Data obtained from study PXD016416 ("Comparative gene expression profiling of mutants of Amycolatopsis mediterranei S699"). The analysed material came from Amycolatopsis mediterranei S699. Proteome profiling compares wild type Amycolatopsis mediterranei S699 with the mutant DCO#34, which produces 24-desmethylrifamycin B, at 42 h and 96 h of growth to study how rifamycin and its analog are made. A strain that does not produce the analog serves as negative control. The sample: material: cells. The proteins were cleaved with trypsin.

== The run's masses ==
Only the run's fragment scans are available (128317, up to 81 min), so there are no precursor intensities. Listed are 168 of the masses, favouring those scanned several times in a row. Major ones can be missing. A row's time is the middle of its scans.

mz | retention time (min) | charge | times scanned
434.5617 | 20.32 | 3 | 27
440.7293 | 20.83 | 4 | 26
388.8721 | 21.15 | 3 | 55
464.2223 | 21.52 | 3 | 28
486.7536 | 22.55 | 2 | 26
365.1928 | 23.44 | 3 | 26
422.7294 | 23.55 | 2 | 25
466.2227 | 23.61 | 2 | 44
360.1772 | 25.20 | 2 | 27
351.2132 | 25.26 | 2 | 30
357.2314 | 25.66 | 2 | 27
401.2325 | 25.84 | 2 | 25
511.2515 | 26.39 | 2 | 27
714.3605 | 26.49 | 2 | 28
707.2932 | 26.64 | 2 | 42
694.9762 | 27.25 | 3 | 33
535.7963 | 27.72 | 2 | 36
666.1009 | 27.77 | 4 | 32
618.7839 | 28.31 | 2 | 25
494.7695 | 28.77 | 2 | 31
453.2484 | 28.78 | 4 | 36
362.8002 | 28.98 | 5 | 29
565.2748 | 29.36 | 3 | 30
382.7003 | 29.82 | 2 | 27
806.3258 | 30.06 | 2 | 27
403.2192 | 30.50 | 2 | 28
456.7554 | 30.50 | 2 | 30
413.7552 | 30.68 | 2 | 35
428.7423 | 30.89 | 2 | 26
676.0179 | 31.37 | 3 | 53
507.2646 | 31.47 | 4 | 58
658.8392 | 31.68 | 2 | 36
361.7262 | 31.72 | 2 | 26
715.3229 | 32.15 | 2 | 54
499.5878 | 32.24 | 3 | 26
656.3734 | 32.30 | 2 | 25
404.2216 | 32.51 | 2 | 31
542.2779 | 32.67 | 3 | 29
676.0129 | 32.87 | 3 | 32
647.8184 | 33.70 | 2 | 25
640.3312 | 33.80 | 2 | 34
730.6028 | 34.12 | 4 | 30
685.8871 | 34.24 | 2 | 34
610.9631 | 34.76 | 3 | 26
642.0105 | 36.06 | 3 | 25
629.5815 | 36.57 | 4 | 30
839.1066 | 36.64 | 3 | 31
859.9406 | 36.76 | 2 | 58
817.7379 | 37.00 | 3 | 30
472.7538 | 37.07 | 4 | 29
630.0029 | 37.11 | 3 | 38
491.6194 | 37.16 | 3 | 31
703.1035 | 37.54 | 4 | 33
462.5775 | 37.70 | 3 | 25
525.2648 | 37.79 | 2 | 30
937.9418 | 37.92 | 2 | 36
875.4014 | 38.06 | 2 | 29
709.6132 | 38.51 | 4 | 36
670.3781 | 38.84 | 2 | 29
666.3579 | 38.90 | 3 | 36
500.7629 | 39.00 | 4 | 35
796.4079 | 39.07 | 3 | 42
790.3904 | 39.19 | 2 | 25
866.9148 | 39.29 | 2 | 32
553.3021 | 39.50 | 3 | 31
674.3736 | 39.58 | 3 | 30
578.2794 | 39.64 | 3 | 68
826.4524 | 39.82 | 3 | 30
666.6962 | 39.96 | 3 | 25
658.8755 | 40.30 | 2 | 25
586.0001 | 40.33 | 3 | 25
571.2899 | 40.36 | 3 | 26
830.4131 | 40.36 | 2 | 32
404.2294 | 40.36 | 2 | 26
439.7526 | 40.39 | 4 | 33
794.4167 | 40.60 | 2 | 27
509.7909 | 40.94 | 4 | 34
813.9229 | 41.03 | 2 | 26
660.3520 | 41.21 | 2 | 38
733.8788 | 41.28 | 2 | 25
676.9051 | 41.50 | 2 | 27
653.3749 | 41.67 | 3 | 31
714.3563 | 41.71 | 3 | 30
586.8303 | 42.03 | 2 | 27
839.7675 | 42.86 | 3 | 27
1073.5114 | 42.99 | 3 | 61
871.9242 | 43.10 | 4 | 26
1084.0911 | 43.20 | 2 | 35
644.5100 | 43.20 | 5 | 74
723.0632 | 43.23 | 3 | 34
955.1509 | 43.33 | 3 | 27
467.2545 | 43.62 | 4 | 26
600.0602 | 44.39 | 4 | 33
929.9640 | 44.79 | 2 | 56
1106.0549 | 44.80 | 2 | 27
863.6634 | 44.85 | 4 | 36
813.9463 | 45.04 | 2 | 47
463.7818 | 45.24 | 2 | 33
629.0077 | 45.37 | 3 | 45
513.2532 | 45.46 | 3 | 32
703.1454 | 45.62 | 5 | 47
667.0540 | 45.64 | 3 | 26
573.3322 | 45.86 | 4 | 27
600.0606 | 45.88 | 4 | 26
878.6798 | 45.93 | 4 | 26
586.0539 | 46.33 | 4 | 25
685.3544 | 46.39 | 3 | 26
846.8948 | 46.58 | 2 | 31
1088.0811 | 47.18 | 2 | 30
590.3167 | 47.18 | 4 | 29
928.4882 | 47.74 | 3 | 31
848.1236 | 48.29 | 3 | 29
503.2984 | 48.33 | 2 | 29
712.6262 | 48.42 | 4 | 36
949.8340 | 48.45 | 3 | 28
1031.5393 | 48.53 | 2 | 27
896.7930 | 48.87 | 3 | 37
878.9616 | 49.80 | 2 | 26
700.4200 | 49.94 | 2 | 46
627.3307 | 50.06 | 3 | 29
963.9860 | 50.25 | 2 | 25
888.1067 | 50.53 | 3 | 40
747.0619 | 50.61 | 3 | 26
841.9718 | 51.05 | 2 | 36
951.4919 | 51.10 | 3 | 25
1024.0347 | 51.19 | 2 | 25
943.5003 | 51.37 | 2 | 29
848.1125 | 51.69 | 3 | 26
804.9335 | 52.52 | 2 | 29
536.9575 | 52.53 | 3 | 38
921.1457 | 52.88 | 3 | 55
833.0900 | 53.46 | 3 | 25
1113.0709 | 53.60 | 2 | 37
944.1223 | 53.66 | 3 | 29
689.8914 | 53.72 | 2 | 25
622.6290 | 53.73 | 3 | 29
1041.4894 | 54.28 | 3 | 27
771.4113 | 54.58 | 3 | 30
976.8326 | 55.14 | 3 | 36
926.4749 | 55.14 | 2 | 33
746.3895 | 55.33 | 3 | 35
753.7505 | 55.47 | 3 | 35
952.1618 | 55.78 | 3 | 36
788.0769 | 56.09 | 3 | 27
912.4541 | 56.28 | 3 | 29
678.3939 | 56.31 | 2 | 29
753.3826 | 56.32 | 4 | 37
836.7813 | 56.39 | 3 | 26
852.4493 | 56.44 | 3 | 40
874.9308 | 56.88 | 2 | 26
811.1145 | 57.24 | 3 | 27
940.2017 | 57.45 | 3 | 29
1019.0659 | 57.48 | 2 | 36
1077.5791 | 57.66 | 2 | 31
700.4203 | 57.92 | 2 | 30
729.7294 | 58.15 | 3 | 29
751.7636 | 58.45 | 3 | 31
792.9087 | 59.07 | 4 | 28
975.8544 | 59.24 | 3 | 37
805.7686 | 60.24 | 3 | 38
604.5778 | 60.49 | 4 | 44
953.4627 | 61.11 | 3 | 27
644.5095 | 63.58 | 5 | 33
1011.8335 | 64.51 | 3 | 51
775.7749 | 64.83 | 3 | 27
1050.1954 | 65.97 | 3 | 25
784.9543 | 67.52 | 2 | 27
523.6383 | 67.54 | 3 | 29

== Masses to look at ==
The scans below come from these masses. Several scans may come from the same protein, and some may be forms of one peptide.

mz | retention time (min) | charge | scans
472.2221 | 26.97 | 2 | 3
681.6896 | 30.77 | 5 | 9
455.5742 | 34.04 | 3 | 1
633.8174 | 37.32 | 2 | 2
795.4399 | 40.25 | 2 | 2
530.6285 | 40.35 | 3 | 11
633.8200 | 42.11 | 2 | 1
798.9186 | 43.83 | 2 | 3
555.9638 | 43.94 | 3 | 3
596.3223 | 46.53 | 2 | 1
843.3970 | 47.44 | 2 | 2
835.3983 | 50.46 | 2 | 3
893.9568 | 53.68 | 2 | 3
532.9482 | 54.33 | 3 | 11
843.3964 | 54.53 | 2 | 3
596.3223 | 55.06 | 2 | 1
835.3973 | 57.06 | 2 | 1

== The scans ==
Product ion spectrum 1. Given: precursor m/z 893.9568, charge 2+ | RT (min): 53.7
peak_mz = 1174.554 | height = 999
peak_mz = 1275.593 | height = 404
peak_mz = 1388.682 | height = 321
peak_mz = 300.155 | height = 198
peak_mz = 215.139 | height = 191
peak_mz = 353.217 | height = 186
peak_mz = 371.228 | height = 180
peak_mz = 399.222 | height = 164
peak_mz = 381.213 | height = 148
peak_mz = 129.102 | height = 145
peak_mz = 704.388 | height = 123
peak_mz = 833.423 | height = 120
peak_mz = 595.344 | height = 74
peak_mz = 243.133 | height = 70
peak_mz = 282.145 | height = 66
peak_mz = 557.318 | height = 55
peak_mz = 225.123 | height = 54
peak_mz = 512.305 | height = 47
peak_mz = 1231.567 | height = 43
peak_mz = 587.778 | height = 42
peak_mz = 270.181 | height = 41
Peak assignments:
557.318	y4
704.388	y5 +F
833.423	y6 +E
1174.554	y9 +PED
587.778	y9++
1275.593	y10 +T
1388.682	y11 +L
243.133	b2 +EI
300.155	b3 +G
399.222	b4 +V
512.305	b5 +L
225.123	b2-H2O
282.145	b3-H2O
381.213	b4-H2O
595.344	b6-H2O
215.139	a2
371.228	a4
270.181	internal-IGV
Ranking:
1. EIGVLTPEDEFPVWR (almost certain, 99%)
From: Metallophosphoesterase (RAM_25060, A0A9R0NZI9)

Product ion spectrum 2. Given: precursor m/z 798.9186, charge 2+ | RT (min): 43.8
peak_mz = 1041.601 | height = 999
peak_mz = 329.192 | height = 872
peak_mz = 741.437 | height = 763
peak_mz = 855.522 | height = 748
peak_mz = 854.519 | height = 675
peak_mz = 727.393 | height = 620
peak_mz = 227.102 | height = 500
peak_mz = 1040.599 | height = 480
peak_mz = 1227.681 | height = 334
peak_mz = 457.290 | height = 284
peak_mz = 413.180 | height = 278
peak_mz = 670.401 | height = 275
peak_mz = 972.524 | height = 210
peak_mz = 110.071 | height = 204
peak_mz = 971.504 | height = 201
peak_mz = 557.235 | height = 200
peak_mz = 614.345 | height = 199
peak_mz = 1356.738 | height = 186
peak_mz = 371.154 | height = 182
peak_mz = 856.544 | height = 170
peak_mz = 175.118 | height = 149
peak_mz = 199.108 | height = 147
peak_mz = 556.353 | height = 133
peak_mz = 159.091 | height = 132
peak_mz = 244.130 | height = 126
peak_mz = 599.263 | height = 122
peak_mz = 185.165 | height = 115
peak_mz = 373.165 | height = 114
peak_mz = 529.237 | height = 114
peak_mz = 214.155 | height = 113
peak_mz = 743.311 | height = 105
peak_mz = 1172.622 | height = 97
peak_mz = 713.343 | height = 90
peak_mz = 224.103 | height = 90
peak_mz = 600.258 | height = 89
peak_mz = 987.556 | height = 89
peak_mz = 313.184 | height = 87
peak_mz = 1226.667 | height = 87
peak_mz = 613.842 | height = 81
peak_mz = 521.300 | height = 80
Peak assignments:
175.118	y1 +R
329.192	y3 +PG
457.290	y4 +K
556.353	y5 +V
670.401	y6 +N
741.437	y7 +A
854.519	y8 +I
1040.599	y9 +W
1226.667	y10 +W
613.842	y10++
371.154	b4
557.235	b5 +W
743.311	b6 +W
224.103	b3-H2O
529.237	a5
199.108	internal-PE-CO
227.102	internal-PE
373.165	internal-WW
413.180	internal-PEW
599.263	internal-PEWW
159.091	W immonium
Ranking:
1. GSPEWWIANVKPGR (almost certain, 99%)
From: Large ribosomal subunit protein uL16 (rplP, A0A9R0U645)

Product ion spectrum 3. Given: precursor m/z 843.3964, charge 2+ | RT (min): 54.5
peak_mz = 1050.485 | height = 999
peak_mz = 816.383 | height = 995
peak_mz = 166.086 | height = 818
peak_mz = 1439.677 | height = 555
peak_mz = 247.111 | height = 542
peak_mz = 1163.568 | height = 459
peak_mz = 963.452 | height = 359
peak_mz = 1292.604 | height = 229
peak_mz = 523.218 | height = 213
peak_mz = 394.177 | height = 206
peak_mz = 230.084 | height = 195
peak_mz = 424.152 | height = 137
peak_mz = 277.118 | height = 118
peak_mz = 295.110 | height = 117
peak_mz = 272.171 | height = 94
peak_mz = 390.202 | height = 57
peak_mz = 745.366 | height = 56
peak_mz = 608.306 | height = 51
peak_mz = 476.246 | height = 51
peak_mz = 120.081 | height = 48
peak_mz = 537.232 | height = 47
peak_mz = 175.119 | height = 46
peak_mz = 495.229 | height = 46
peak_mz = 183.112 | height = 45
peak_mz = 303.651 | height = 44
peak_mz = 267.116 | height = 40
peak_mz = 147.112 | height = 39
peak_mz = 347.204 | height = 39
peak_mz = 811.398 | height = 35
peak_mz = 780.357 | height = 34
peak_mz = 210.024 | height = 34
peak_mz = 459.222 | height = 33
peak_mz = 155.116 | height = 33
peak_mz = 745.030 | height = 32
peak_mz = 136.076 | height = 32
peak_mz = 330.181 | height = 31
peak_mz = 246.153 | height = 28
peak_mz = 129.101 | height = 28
Peak assignments:
175.119	y1 +R
246.153	y2 +A
347.204	y3 +T
476.246	y4 +E
816.383	y7 +PNE
963.452	y8 +F
1050.485	y9 +S
1163.568	y10 +I
1292.604	y11 +E
1439.677	y12 +F
247.111	b2 +VM[+15.9949]
394.177	b3 +F
523.218	b4 +E
459.222	y4-NH3
183.112	b2-CH4SO
330.181	b3-CH4SO
495.229	a4
811.398	parent-CH4SO++
267.116	internal-M[+15.9949]F-CO
277.118	internal-FE
295.110	internal-M[+15.9949]F
390.202	internal-FEI
424.152	internal-M[+15.9949]FE
120.081	F immonium
Ranking:
1. VM[+15.9949]FEISFPNEETAR (almost certain, 99%)
From: Large ribosomal subunit protein uL16 (rplP, A0A9R0U645)

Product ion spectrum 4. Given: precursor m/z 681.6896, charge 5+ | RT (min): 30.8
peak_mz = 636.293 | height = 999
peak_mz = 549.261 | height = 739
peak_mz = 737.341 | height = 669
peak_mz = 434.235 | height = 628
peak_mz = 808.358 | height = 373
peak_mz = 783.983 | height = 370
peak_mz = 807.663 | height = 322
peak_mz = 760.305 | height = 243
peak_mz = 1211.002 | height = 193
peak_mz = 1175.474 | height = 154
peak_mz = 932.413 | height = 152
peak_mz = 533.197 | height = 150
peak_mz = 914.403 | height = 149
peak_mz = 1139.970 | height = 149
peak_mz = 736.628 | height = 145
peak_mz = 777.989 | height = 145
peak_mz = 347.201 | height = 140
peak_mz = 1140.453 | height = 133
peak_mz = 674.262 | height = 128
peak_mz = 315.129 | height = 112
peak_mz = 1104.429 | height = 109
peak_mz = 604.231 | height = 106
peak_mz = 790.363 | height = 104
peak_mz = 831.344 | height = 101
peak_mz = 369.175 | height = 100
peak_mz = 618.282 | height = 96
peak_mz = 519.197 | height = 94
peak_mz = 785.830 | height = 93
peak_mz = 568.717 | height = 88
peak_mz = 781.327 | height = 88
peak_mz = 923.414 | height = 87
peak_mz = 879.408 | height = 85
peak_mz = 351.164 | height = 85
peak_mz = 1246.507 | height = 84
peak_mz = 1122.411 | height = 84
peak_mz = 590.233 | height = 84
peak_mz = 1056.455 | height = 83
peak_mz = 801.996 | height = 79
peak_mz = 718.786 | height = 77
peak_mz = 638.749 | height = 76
Peak assignments: none made
Ranking: no peptide assigned

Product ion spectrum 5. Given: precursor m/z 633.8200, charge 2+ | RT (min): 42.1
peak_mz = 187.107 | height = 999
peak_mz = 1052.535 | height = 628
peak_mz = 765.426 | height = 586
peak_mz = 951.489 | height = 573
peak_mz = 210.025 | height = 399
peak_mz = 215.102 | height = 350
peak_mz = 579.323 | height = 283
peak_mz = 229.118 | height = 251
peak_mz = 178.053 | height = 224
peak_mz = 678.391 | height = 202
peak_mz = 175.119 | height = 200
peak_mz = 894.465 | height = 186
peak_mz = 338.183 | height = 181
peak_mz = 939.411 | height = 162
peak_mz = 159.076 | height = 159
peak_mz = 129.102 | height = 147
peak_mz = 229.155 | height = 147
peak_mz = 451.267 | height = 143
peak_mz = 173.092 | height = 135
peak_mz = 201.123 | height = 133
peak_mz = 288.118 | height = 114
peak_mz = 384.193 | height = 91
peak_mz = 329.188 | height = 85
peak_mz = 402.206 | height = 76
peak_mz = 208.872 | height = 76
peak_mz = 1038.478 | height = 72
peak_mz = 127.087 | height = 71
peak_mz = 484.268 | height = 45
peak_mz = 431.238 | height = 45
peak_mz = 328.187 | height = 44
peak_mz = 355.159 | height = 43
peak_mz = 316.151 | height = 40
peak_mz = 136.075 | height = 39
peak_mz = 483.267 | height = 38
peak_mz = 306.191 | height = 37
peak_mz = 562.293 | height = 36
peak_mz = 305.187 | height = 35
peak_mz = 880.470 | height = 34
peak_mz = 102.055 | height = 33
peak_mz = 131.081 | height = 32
Peak assignments:
175.119	y1 +R
338.183	y2 +Y
451.267	y3 +L
579.323	y4 +Q
678.391	y5 +V
765.426	y6 +S
894.465	y7 +E
951.489	y8 +G
1052.535	y9 +T
215.102	b2 +DV
316.151	b3 +T
562.293	y4-NH3
355.159	b4-H2O
187.107	a2
131.081	internal-TG-CO
159.076	internal-TG
201.123	internal-VT
288.118	internal-TGE
102.055	E immonium
136.075	Y immonium
Ranking:
1. DVTGESVQLYR (almost certain, 99%)
From: IclR family transcriptional regulator (RAM_08745, A0A9R0U724)

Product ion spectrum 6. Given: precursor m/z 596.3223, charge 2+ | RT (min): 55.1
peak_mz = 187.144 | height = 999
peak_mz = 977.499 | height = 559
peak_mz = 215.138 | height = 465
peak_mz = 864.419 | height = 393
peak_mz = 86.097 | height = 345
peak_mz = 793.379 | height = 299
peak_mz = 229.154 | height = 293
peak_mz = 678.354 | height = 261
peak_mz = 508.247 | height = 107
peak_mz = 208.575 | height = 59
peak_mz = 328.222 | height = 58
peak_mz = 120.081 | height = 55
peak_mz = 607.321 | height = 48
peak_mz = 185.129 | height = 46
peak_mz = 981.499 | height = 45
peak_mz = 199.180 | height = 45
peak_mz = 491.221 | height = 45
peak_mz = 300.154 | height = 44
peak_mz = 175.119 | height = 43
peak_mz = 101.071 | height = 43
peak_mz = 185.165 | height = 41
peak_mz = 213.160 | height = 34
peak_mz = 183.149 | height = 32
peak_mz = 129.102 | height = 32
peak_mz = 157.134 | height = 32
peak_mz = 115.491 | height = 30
Peak assignments:
175.119	y1 +R
508.247	y4 +FGE
607.321	y5 +V
678.354	y6 +A
793.379	y7 +D
864.419	y8 +A
977.499	y9 +L
215.138	b2 +TI
328.222	b3 +L
491.221	y4-NH3
187.144	a2
157.134	internal-LA-CO
185.129	internal-LA
300.154	internal-LAD
86.097	L/I immonium
120.081	F immonium
Ranking:
1. TILADAVFGER (almost certain, 99%)
From: IclR family transcriptional regulator (RAM_08745, A0A9R0U724)

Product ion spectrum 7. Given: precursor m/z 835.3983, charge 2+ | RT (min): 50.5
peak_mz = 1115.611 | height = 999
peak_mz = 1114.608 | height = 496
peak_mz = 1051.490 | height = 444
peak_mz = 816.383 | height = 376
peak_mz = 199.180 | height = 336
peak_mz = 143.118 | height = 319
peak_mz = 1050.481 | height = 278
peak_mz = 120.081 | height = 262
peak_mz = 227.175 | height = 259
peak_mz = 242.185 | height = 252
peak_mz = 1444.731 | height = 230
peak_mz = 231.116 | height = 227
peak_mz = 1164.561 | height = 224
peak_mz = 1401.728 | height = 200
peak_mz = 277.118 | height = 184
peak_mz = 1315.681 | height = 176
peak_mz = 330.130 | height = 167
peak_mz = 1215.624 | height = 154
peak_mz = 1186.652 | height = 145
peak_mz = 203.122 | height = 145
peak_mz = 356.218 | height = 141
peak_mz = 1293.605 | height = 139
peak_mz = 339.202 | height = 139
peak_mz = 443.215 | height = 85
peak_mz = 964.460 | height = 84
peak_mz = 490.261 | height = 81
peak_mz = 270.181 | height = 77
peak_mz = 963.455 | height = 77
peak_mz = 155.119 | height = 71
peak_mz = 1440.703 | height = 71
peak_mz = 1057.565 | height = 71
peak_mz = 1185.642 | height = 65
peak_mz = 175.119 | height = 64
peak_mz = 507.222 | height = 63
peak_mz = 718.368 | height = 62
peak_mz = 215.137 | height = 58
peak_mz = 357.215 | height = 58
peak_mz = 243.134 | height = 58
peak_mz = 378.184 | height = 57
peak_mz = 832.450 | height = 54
Relative to scan 3, the neutral mass is about 16.00 Da lighter. Recurring here: scan 3's y1, y7, y8 and y9. Shifted by that mass: that scan's b2 to 231.116, b3 to 378.184, b4 to 507.222.
Peak assignments:
175.119	y1 +R
816.383	y7
963.455	y8 +F
1050.481	y9 +S
231.116	b2 +VM
378.184	b3 +F
507.222	b4 +E
203.122	a2
120.081	F immonium
964.460	y8 M+1
Ranking:
1. VMFEISFPNEETAR (almost certain, 99%)
From: Large ribosomal subunit protein uL16 (rplP, A0A9R0U645)
Probable co-eluting peptide: IIEEAPSVLLDDVTR, charge 2, m/z 835.45; its peaks: b2 227.175, b3 356.218, y4 490.261, y6 718.368, y10 1114.608, y11 1185.642

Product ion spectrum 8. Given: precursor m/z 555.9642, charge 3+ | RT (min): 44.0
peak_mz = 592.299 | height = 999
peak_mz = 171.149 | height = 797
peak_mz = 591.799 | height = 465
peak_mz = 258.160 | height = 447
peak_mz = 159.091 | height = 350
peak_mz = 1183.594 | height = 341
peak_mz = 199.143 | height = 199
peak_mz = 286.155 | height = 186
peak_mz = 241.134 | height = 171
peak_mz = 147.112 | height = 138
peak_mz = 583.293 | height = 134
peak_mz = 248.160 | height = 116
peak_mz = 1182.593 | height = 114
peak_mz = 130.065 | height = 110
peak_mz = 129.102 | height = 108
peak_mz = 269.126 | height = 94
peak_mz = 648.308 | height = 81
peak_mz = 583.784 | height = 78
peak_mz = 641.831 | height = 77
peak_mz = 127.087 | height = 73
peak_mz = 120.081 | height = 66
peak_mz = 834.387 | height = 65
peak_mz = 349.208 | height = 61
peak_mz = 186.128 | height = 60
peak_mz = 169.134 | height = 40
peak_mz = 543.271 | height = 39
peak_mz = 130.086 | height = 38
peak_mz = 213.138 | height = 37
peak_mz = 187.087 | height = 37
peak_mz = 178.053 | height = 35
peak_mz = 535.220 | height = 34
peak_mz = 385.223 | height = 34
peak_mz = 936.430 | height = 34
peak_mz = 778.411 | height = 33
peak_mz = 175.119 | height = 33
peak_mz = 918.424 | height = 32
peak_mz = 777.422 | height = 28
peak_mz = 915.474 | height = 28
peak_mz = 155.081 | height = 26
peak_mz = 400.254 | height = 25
Peak assignments:
147.112	y1 +K
248.160	y2 +T
349.208	y3 +T
777.422	y6 +ELW
543.271	y9++ +GNH
1182.593	y10 +P
591.799	y10++
199.143	b2 +VV
385.223	b3 +W
129.102	y1-H2O
130.086	y1-NH3
171.149	a2
127.087	internal-PG-CO
155.081	internal-PG
258.160	internal-VW-CO
269.126	internal-PGN
286.155	internal-VW
648.308	internal-PGNHEL
159.091	W immonium
Ranking:
1. VVWVPGNHELWTTK (almost certain, 99%)
From: Metallophosphoesterase (RAM_25060, A0A9R0NZI9)

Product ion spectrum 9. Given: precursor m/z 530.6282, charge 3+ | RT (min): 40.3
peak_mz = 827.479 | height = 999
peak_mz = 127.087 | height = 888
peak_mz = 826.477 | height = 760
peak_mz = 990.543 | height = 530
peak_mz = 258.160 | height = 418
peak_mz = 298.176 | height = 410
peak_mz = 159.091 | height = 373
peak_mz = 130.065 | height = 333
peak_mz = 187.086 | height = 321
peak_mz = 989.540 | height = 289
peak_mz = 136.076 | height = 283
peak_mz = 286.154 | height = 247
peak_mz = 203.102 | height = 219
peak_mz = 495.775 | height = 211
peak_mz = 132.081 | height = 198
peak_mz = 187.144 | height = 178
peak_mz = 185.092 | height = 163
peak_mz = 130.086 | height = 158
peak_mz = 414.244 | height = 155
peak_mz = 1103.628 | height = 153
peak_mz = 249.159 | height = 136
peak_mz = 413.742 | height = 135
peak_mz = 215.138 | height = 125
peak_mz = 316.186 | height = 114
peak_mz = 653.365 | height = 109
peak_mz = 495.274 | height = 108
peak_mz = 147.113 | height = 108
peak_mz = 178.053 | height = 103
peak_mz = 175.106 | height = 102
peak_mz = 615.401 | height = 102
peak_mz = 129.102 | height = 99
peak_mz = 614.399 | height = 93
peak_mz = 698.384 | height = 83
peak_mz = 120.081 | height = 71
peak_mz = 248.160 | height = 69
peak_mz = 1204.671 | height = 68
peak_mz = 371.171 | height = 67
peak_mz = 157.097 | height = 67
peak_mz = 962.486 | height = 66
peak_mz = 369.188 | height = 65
Peak assignments:
147.113	y1 +K
248.160	y2 +T
614.399	y5 +RPL
826.477	y7 +PD
413.742	y7++
989.540	y8 +Y
495.274	y8++
286.154	b2 +VW
129.102	y1-H2O
130.086	y1-NH3
369.188	b3-H2O
258.160	a2
298.176	internal-TTI-H2O
316.186	internal-TTI
136.076	Y immonium
159.091	W immonium
Ranking:
1. VWTTIYPDRPLTK (almost certain, 99%)
From: Large ribosomal subunit protein uL16 (rplP, A0A9R0U645)

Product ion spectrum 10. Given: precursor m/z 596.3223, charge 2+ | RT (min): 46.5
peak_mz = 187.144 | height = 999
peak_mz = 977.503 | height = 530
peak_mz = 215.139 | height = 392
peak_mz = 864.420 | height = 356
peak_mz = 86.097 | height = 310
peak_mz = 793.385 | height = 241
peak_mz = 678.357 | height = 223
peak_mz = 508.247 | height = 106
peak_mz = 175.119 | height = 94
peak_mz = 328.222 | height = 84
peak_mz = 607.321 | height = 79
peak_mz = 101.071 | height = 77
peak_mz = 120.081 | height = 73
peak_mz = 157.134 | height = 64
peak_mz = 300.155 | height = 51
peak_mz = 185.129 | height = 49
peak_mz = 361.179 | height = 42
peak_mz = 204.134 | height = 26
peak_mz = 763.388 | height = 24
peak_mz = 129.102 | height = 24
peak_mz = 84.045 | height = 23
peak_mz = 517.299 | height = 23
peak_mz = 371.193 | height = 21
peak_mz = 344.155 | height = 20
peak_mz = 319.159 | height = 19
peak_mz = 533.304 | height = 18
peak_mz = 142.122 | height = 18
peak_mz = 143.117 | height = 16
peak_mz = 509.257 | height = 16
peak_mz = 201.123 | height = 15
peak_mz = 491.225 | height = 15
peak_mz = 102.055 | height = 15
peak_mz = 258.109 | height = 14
Same precursor as scan 6, but 9 min earlier. The peaks in common include scan 6's b3, y1, y4, y5, y6, y7, y8 and y9.
Peak assignments:
175.119	y1 +R
361.179	y3 +GE
508.247	y4 +F
607.321	y5 +V
678.357	y6 +A
793.385	y7 +D
864.420	y8 +A
977.503	y9 +L
215.139	b2 +TI
328.222	b3 +L
344.155	y3-NH3
491.225	y4-NH3
187.144	a2
157.134	internal-LA-CO
185.129	internal-LA
258.109	internal-ADA
300.155	internal-LAD
371.193	internal-LADA
84.045	E-H2O immonium
86.097	L/I immonium
102.055	E immonium
120.081	F immonium
Ranking:
1. TILADAVFGER (almost certain, 99%)
From: IclR family transcriptional regulator (RAM_08745, A0A9R0U724)

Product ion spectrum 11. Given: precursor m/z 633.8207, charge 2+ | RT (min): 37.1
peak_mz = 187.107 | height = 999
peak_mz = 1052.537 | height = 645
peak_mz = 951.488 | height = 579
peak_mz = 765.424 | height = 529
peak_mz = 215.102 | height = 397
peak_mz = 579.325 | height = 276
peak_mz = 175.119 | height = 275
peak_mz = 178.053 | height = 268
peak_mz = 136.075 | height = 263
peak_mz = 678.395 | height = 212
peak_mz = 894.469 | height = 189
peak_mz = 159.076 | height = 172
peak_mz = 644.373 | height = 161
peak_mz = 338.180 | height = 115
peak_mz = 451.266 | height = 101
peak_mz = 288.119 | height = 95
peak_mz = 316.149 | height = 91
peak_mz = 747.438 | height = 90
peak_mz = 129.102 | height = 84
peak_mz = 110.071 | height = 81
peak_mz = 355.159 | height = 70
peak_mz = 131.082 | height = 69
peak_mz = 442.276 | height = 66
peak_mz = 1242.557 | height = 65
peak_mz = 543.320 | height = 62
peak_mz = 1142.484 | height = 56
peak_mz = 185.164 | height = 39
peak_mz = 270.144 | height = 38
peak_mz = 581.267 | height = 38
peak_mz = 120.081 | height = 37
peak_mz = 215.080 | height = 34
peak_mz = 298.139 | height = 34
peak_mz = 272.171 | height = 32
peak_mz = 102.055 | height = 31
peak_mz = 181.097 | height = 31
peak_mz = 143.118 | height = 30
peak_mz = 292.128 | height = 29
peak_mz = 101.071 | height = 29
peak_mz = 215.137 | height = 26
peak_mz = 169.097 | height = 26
Same precursor as scan 5, but 5 min earlier. Recurring here: that scan's y2, y3, y4, y5, y6, y7, y8 and y9.
Peak assignments:
175.119	y1 +R
338.180	y2 +Y
451.266	y3 +L
579.325	y4 +Q
678.395	y5 +V
765.424	y6 +S
894.469	y7 +E
951.488	y8 +G
1052.537	y9 +T
215.102	b2 +DV
316.149	b3 +T
298.139	b3-H2O
355.159	b4-H2O
187.107	a2
131.082	internal-TG-CO
159.076	internal-TG
288.119	internal-TGE
101.071	Q immonium
102.055	E immonium
136.075	Y immonium
Ranking:
1. DVTGESVQLYR (almost certain, 99%)
From: IclR family transcriptional regulator (RAM_08745, A0A9R0U724)

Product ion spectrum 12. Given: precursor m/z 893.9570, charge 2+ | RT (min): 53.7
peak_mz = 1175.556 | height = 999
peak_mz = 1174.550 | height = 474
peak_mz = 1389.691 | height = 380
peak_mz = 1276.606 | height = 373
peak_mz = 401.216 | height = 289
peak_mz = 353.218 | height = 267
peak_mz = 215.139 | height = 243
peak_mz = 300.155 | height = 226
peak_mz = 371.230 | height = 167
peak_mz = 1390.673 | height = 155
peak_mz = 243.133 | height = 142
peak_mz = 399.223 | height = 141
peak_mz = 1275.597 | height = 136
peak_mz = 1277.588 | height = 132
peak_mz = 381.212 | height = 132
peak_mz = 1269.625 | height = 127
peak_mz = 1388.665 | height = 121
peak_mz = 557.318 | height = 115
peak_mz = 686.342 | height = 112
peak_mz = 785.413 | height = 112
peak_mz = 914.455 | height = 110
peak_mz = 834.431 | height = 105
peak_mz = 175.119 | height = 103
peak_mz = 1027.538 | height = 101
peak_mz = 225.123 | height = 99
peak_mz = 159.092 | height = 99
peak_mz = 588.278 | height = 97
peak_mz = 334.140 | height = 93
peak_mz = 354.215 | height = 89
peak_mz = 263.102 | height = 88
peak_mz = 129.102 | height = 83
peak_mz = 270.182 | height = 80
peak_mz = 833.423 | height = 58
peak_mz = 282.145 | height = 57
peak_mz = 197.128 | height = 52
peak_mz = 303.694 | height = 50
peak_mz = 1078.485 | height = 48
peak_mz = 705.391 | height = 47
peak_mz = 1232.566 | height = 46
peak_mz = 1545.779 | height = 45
The same precursor as scan 1 and at about the same time. Recurring here: scan 1's b2, b3, b4, y4, y6, y9 and y10.
Peak assignments:
175.119	y1 +R
557.318	y4 +PVW
833.423	y6 +EF
1174.550	y9 +PED
1275.597	y10 +T
243.133	b2 +EI
300.155	b3 +G
399.223	b4 +V
225.123	b2-H2O
282.145	b3-H2O
381.212	b4-H2O
215.139	a2
371.230	a4
270.182	internal-IGV
159.092	W immonium
Ranking:
1. EIGVLTPEDEFPVWR (almost certain, 99%)
From: Metallophosphoesterase (RAM_25060, A0A9R0NZI9)
Probable co-eluting peptide: DFAWNQLEVIGDPER, charge 2, m/z 894.93; its peaks: b2 263.102, b3 334.140, y3 401.216, y6 686.342, y7 785.413, y8 914.455, y9 1027.538

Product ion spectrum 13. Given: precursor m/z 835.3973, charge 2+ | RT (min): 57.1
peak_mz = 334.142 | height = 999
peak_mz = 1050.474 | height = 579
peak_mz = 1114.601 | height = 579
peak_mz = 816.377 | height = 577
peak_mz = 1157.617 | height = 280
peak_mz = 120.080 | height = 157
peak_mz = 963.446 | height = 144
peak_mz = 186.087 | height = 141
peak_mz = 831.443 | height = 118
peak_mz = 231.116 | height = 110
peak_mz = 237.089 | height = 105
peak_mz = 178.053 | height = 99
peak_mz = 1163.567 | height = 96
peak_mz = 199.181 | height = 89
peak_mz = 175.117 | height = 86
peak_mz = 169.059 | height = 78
The same precursor as scan 7, but 7 min later. Recurring here: scan 7's b2, y1, y7, y8 and y9.
Peak assignments:
175.117	y1 +R
816.377	y7
963.446	y8 +F
1050.474	y9 +S
1163.567	y10 +I
231.116	b2 +VM
120.080	F immonium
Ranking:
1. VMFEISFPNEETAR (highly likely, 90%)
From: Large ribosomal subunit protein uL16 (rplP, A0A9R0U645)

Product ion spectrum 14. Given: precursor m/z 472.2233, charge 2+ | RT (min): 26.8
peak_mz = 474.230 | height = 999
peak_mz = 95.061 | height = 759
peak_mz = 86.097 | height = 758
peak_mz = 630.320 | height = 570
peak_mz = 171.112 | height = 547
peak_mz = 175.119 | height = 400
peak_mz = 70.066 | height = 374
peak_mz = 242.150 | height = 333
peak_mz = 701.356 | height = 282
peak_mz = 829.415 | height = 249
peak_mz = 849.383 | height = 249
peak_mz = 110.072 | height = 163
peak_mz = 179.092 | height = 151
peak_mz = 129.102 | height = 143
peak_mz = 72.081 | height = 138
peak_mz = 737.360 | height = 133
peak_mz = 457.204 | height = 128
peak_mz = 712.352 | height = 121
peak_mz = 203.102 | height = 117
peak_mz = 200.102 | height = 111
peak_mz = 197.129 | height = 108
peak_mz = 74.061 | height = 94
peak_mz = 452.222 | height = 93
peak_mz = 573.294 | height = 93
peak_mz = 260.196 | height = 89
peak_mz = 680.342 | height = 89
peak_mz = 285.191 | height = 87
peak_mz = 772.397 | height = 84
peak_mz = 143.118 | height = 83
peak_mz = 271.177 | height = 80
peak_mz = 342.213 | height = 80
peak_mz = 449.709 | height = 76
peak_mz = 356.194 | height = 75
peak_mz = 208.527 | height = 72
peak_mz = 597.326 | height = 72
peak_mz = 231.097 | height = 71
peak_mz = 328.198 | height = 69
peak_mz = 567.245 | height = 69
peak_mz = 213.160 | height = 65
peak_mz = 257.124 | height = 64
Peak assignments:
175.119	y1 +R
597.326	y4 +WHV
712.352	y5 +D
231.097	b2 +TE
74.061	a1
203.102	a2
72.081	V immonium
110.072	H immonium
Ranking:
1. TEDWHVR via the M+1 peak (less likely, 35%)
2. another sequence or form (more likely than not, 65%)
From: Metallophosphoesterase (RAM_25060, A0A9R0NZI9), if the peptide is right

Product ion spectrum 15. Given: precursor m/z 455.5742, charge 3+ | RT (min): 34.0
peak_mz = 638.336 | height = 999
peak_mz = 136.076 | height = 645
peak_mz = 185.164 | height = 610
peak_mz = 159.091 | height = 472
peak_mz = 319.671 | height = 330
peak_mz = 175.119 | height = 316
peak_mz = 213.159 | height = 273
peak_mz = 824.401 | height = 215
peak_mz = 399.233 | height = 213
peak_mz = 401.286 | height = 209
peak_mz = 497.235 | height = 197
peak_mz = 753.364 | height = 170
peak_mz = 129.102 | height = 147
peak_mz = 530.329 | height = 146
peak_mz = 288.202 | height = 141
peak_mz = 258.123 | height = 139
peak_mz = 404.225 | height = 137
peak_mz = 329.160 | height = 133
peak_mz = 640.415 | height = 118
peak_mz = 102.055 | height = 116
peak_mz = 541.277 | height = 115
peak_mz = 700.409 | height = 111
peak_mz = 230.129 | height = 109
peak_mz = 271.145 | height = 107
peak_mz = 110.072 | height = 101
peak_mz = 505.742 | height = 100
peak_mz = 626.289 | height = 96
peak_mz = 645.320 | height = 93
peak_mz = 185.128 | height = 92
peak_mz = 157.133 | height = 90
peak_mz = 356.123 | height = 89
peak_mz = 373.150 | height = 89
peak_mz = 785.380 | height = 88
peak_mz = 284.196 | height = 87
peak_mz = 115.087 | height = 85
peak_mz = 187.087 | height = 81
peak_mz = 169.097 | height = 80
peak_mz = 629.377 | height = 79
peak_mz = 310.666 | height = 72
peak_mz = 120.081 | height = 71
Peak assignments:
175.119	y1 +R
404.225	y3 +TQ
271.145	y4++ +H
638.336	y5 +P
319.671	y5++
753.364	y6 +D
824.401	y7 +A
505.742	y8++ +W
213.159	b2 +VL
284.196	b3 +A
310.666	y5-H2O++
497.235	y8-NH3++
185.164	a2
157.133	internal-LA-CO
185.128	internal-LA
230.129	internal-AW-CO
258.123	internal-AW
329.160	internal-AAW
373.150	internal-WAD
110.072	H immonium
159.091	W immonium
Ranking:
1. VLAAWADPHTQR (almost certain, 99%)
From: IclR family transcriptional regulator (RAM_08745, A0A9R0U724)

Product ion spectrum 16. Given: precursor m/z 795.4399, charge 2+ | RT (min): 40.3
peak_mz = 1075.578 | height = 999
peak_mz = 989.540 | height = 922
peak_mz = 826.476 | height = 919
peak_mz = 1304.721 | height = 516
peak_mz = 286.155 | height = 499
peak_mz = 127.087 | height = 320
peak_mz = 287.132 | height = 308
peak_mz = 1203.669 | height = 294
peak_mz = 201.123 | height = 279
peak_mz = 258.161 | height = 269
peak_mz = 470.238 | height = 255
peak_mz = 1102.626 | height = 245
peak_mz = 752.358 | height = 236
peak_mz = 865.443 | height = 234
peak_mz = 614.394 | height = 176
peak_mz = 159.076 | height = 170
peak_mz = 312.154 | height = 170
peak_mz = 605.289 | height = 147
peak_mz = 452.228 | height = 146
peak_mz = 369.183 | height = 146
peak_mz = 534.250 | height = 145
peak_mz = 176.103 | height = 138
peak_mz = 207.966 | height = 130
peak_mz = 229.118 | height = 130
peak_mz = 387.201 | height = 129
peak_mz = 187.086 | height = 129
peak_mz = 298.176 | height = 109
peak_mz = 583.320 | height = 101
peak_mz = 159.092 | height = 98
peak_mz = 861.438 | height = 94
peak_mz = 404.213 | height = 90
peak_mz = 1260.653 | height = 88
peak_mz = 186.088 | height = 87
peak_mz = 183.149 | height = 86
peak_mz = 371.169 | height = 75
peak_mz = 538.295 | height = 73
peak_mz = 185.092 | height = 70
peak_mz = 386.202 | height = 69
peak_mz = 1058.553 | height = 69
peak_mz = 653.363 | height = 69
The same neutral mass as scan 9, at another charge and at about the same time. Recurring here: scan 9's b2, y5, y7 and y8.
Peak assignments:
614.394	y5
826.476	y7 +PD
989.540	y8 +Y
1102.626	y9 +I
1203.669	y10 +T
1304.721	y11 +T
286.155	b2 +VW
387.201	b3 +T
861.438	b7
470.238	b4-H2O
583.320	b5-H2O
258.161	a2
159.092	W immonium
Ranking:
1. VWTTIYPDRPLTK (almost certain, 99%)
From: Large ribosomal subunit protein uL16 (rplP, A0A9R0U645)
Probable co-eluting peptide: EVTGQPILFASNGEK, charge 2, m/z 795.41; its peaks: b2 229.118, y5 534.250, y6 605.289, y7 752.358, y8 865.443, y10 1075.578, y12 1260.653

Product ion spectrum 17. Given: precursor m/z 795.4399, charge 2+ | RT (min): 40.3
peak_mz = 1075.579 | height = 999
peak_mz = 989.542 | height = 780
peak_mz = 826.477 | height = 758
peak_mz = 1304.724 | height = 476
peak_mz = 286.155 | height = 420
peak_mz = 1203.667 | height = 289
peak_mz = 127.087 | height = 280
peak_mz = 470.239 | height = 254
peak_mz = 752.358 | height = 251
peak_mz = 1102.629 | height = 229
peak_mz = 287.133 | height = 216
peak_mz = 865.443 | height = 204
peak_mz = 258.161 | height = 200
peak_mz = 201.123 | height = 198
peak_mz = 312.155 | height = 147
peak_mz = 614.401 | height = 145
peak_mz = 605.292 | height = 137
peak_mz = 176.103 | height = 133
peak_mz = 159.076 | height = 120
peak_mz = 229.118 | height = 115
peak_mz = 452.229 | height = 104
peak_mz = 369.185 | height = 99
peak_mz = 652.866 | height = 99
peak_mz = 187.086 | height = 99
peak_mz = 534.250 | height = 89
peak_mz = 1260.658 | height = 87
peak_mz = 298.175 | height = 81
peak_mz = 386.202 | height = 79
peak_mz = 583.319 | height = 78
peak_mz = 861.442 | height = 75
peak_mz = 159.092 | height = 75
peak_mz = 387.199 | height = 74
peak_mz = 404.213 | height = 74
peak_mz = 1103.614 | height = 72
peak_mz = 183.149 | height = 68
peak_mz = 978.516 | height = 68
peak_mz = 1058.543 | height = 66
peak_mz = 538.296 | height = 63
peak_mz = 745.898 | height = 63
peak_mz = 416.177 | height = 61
The same precursor as scan 16 and at about the same time. Shared peaks include that scan's b3, b7, y5, y7, y8, y9, y10 and y11.
Peak assignments:
614.401	y5
826.477	y7 +PD
989.542	y8 +Y
1102.629	y9 +I
1203.667	y10 +T
1304.724	y11 +T
652.866	y11++
745.898	y12++ +W
286.155	b2 +VW
387.199	b3 +T
861.442	b7
369.185	b3-H2O
470.239	b4-H2O
583.319	b5-H2O
258.161	a2
159.092	W immonium
Ranking:
1. VWTTIYPDRPLTK (almost certain, 99%)
From: Large ribosomal subunit protein uL16 (rplP, A0A9R0U645)
Probable co-eluting peptide: EVTGQPILFASNGEK, charge 2, m/z 795.41; its peaks: b2 229.118, y5 534.250, y6 605.292, y7 752.358, y8 865.443, y10 1075.579, y12 1260.658

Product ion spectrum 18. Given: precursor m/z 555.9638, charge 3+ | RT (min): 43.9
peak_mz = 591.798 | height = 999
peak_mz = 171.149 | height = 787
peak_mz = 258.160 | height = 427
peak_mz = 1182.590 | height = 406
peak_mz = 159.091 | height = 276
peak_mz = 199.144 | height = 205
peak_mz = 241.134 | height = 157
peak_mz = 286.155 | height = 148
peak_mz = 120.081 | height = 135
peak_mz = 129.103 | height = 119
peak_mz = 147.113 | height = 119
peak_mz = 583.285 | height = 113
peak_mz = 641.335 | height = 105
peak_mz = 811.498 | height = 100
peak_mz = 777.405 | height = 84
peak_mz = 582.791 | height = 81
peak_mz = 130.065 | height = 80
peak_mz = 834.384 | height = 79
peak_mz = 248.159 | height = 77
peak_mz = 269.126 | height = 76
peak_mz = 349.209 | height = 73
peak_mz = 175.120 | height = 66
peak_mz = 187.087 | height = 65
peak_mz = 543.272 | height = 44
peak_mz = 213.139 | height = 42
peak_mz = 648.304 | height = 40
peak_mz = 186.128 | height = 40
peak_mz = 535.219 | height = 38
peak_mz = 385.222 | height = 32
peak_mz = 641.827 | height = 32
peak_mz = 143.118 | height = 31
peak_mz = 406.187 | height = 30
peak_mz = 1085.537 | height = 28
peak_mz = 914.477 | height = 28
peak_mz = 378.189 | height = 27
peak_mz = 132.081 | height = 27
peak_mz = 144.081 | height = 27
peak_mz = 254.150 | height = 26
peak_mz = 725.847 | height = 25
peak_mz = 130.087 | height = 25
Same precursor as scan 8 and at about the same time. Recurring here: scan 8's b3, y1, y2, y3, y6, y9++, y10 and y10++.
Peak assignments:
147.113	y1 +K
248.159	y2 +T
349.209	y3 +T
777.405	y6 +ELW
914.477	y7 +H
1085.537	y9 +GN
543.272	y9++
1182.590	y10 +P
591.798	y10++
641.335	y11++ +V
199.144	b2 +VV
385.222	b3 +W
129.103	y1-H2O
130.087	y1-NH3
582.791	y10-H2O++
583.285	y10-NH3++
725.847	y12-NH3++
171.149	a2
254.150	internal-VPG
258.160	internal-VW-CO
269.126	internal-PGN
286.155	internal-VW
159.091	W immonium
Ranking:
1. VVWVPGNHELWTTK (almost certain, 99%)
From: Metallophosphoesterase (RAM_25060, A0A9R0NZI9)

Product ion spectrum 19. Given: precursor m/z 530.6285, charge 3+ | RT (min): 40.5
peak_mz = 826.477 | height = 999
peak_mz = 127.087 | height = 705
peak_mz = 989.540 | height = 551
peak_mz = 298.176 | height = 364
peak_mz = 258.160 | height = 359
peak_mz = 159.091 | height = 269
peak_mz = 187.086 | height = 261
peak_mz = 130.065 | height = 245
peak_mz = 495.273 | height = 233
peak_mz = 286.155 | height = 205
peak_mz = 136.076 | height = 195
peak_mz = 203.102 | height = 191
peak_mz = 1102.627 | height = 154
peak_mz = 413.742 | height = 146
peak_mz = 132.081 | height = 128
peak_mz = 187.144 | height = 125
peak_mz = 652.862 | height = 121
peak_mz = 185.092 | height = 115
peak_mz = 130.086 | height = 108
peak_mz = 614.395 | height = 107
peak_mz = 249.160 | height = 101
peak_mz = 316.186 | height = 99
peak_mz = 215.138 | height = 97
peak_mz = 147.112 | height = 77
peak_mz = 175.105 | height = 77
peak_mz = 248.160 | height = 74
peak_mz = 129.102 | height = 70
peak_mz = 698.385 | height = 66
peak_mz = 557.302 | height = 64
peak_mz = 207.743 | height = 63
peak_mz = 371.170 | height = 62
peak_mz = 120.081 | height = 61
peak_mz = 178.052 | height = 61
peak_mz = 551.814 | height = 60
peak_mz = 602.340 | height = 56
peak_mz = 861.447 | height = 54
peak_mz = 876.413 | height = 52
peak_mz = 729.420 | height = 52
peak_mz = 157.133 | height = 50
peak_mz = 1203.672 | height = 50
Same precursor as scan 9 and at about the same time. Recurring here: scan 9's b2, y1, y2, y5, y7, y7++, y8 and y8++.
Peak assignments:
147.112	y1 +K
248.160	y2 +T
614.395	y5 +RPL
729.420	y6 +D
826.477	y7 +P
413.742	y7++
989.540	y8 +Y
495.273	y8++
1102.627	y9 +I
551.814	y9++
1203.672	y10 +T
602.340	y10++
652.862	y11++ +T
286.155	b2 +VW
861.447	b7
129.102	y1-H2O
130.086	y1-NH3
258.160	a2
185.092	internal-TT-H2O
187.144	internal-TI-CO
203.102	internal-TT
215.138	internal-TI
298.176	internal-TTI-H2O
316.186	internal-TTI
136.076	Y immonium
159.091	W immonium
Ranking:
1. VWTTIYPDRPLTK (almost certain, 99%)
From: Large ribosomal subunit protein uL16 (rplP, A0A9R0U645)

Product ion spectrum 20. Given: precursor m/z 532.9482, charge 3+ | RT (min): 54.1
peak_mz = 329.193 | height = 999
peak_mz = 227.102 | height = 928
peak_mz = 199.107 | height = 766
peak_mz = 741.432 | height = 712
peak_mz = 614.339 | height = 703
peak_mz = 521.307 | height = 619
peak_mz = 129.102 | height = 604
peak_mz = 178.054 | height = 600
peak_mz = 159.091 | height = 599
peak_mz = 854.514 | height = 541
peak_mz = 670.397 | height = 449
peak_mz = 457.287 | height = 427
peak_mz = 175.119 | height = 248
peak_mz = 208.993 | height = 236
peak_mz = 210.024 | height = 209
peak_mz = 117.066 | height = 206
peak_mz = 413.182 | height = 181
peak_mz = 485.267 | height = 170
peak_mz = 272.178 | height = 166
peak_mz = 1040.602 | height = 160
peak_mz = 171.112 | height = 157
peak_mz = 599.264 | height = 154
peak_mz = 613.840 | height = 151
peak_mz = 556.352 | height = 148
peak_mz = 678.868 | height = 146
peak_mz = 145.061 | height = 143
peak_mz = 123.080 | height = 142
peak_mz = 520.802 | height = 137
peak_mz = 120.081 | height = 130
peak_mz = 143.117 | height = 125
The same neutral mass as scan 2, in a different charge state, but 10 min later. The peaks in common include that scan's y3, y4, y5, y6, y7, y8, y9 and y10++.
Peak assignments:
175.119	y1 +R
329.193	y3 +PG
457.287	y4 +K
556.352	y5 +V
670.397	y6 +N
741.432	y7 +A
854.514	y8 +I
1040.602	y9 +W
520.802	y9++
613.840	y10++ +W
145.061	b2 +GS
117.066	a2
199.107	internal-PE-CO
227.102	internal-PE
413.182	internal-PEW
159.091	W immonium
Ranking:
1. GSPEWWIANVKPGR (almost certain, 99%)
From: Large ribosomal subunit protein uL16 (rplP, A0A9R0U645)

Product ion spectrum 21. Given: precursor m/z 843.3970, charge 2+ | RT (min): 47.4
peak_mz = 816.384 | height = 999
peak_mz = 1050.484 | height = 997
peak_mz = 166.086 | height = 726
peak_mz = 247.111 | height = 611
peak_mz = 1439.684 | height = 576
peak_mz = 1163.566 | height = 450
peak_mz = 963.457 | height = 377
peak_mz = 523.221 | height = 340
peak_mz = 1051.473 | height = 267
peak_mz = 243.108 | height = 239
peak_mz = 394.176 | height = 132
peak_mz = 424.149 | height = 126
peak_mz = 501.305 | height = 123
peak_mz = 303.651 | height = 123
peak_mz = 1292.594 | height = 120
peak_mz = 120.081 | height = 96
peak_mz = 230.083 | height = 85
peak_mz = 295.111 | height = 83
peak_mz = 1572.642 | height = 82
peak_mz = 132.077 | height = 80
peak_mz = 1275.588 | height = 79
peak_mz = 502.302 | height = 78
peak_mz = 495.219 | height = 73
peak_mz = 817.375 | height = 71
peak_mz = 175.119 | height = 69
The same precursor as scan 3, but 7 min earlier. Recurring here: that scan's b4, y1, y7, y8, y9, y10, y11 and y12.
Peak assignments:
175.119	y1 +R
816.384	y7
963.457	y8 +F
1050.484	y9 +S
1163.566	y10 +I
1292.594	y11 +E
1439.684	y12 +F
247.111	b2 +VM[+15.9949]
394.176	b3 +F
523.221	b4 +E
1275.588	y11-NH3
295.111	internal-M[+15.9949]F
120.081	F immonium
Ranking:
1. VM[+15.9949]FEISFPNEETAR (almost certain, 99%)
From: Large ribosomal subunit protein uL16 (rplP, A0A9R0U645)

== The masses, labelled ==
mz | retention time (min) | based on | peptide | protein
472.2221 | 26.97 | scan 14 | TEDWHVR via the M+1 peak (only a guess) | Metallophosphoesterase (A0A9R0NZI9), if the peptide is right
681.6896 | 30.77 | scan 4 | unknown | -
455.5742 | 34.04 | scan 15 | VLAAWADPHTQR | IclR family transcriptional regulator (A0A9R0U724)
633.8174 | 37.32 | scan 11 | DVTGESVQLYR | IclR family transcriptional regulator (A0A9R0U724)
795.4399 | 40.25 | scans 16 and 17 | VWTTIYPDRPLTK | rplP
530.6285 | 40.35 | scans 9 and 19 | VWTTIYPDRPLTK | rplP
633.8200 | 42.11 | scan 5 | DVTGESVQLYR | IclR family transcriptional regulator (A0A9R0U724)
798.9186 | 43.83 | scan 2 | GSPEWWIANVKPGR | rplP
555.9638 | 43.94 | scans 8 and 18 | VVWVPGNHELWTTK | Metallophosphoesterase (A0A9R0NZI9)
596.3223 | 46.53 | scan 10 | TILADAVFGER | IclR family transcriptional regulator (A0A9R0U724)
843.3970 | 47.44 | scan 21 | VM[+15.9949]FEISFPNEETAR | rplP
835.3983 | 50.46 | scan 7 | VMFEISFPNEETAR | rplP
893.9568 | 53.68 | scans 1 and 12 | EIGVLTPEDEFPVWR | Metallophosphoesterase (A0A9R0NZI9)
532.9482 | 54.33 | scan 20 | GSPEWWIANVKPGR | rplP
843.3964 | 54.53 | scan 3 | VM[+15.9949]FEISFPNEETAR | rplP
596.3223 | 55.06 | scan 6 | TILADAVFGER | IclR family transcriptional regulator (A0A9R0U724)
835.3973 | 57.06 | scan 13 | VMFEISFPNEETAR | rplP

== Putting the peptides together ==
- Scans 1, 8, 12 and 18: 2 peptides of Metallophosphoesterase (RAM_25060, A0A9R0NZI9). These scans cover residues 60-73 and 94-108 of its 277 residues. Scan 14 may belong here too.
- Scans 2, 3, 7, 9, 13, 16, 17, 19, 20 and 21: 3 peptides of Large ribosomal subunit protein uL16 (rplP, A0A9R0U645). These scans cover residues 64-76 and 88-115 of its 139 residues.
- Scans 5, 6, 10, 11 and 15: 3 peptides of IclR family transcriptional regulator (RAM_08745, A0A9R0U724). These scans cover residues 79-89 and 127-149 of its 220 residues.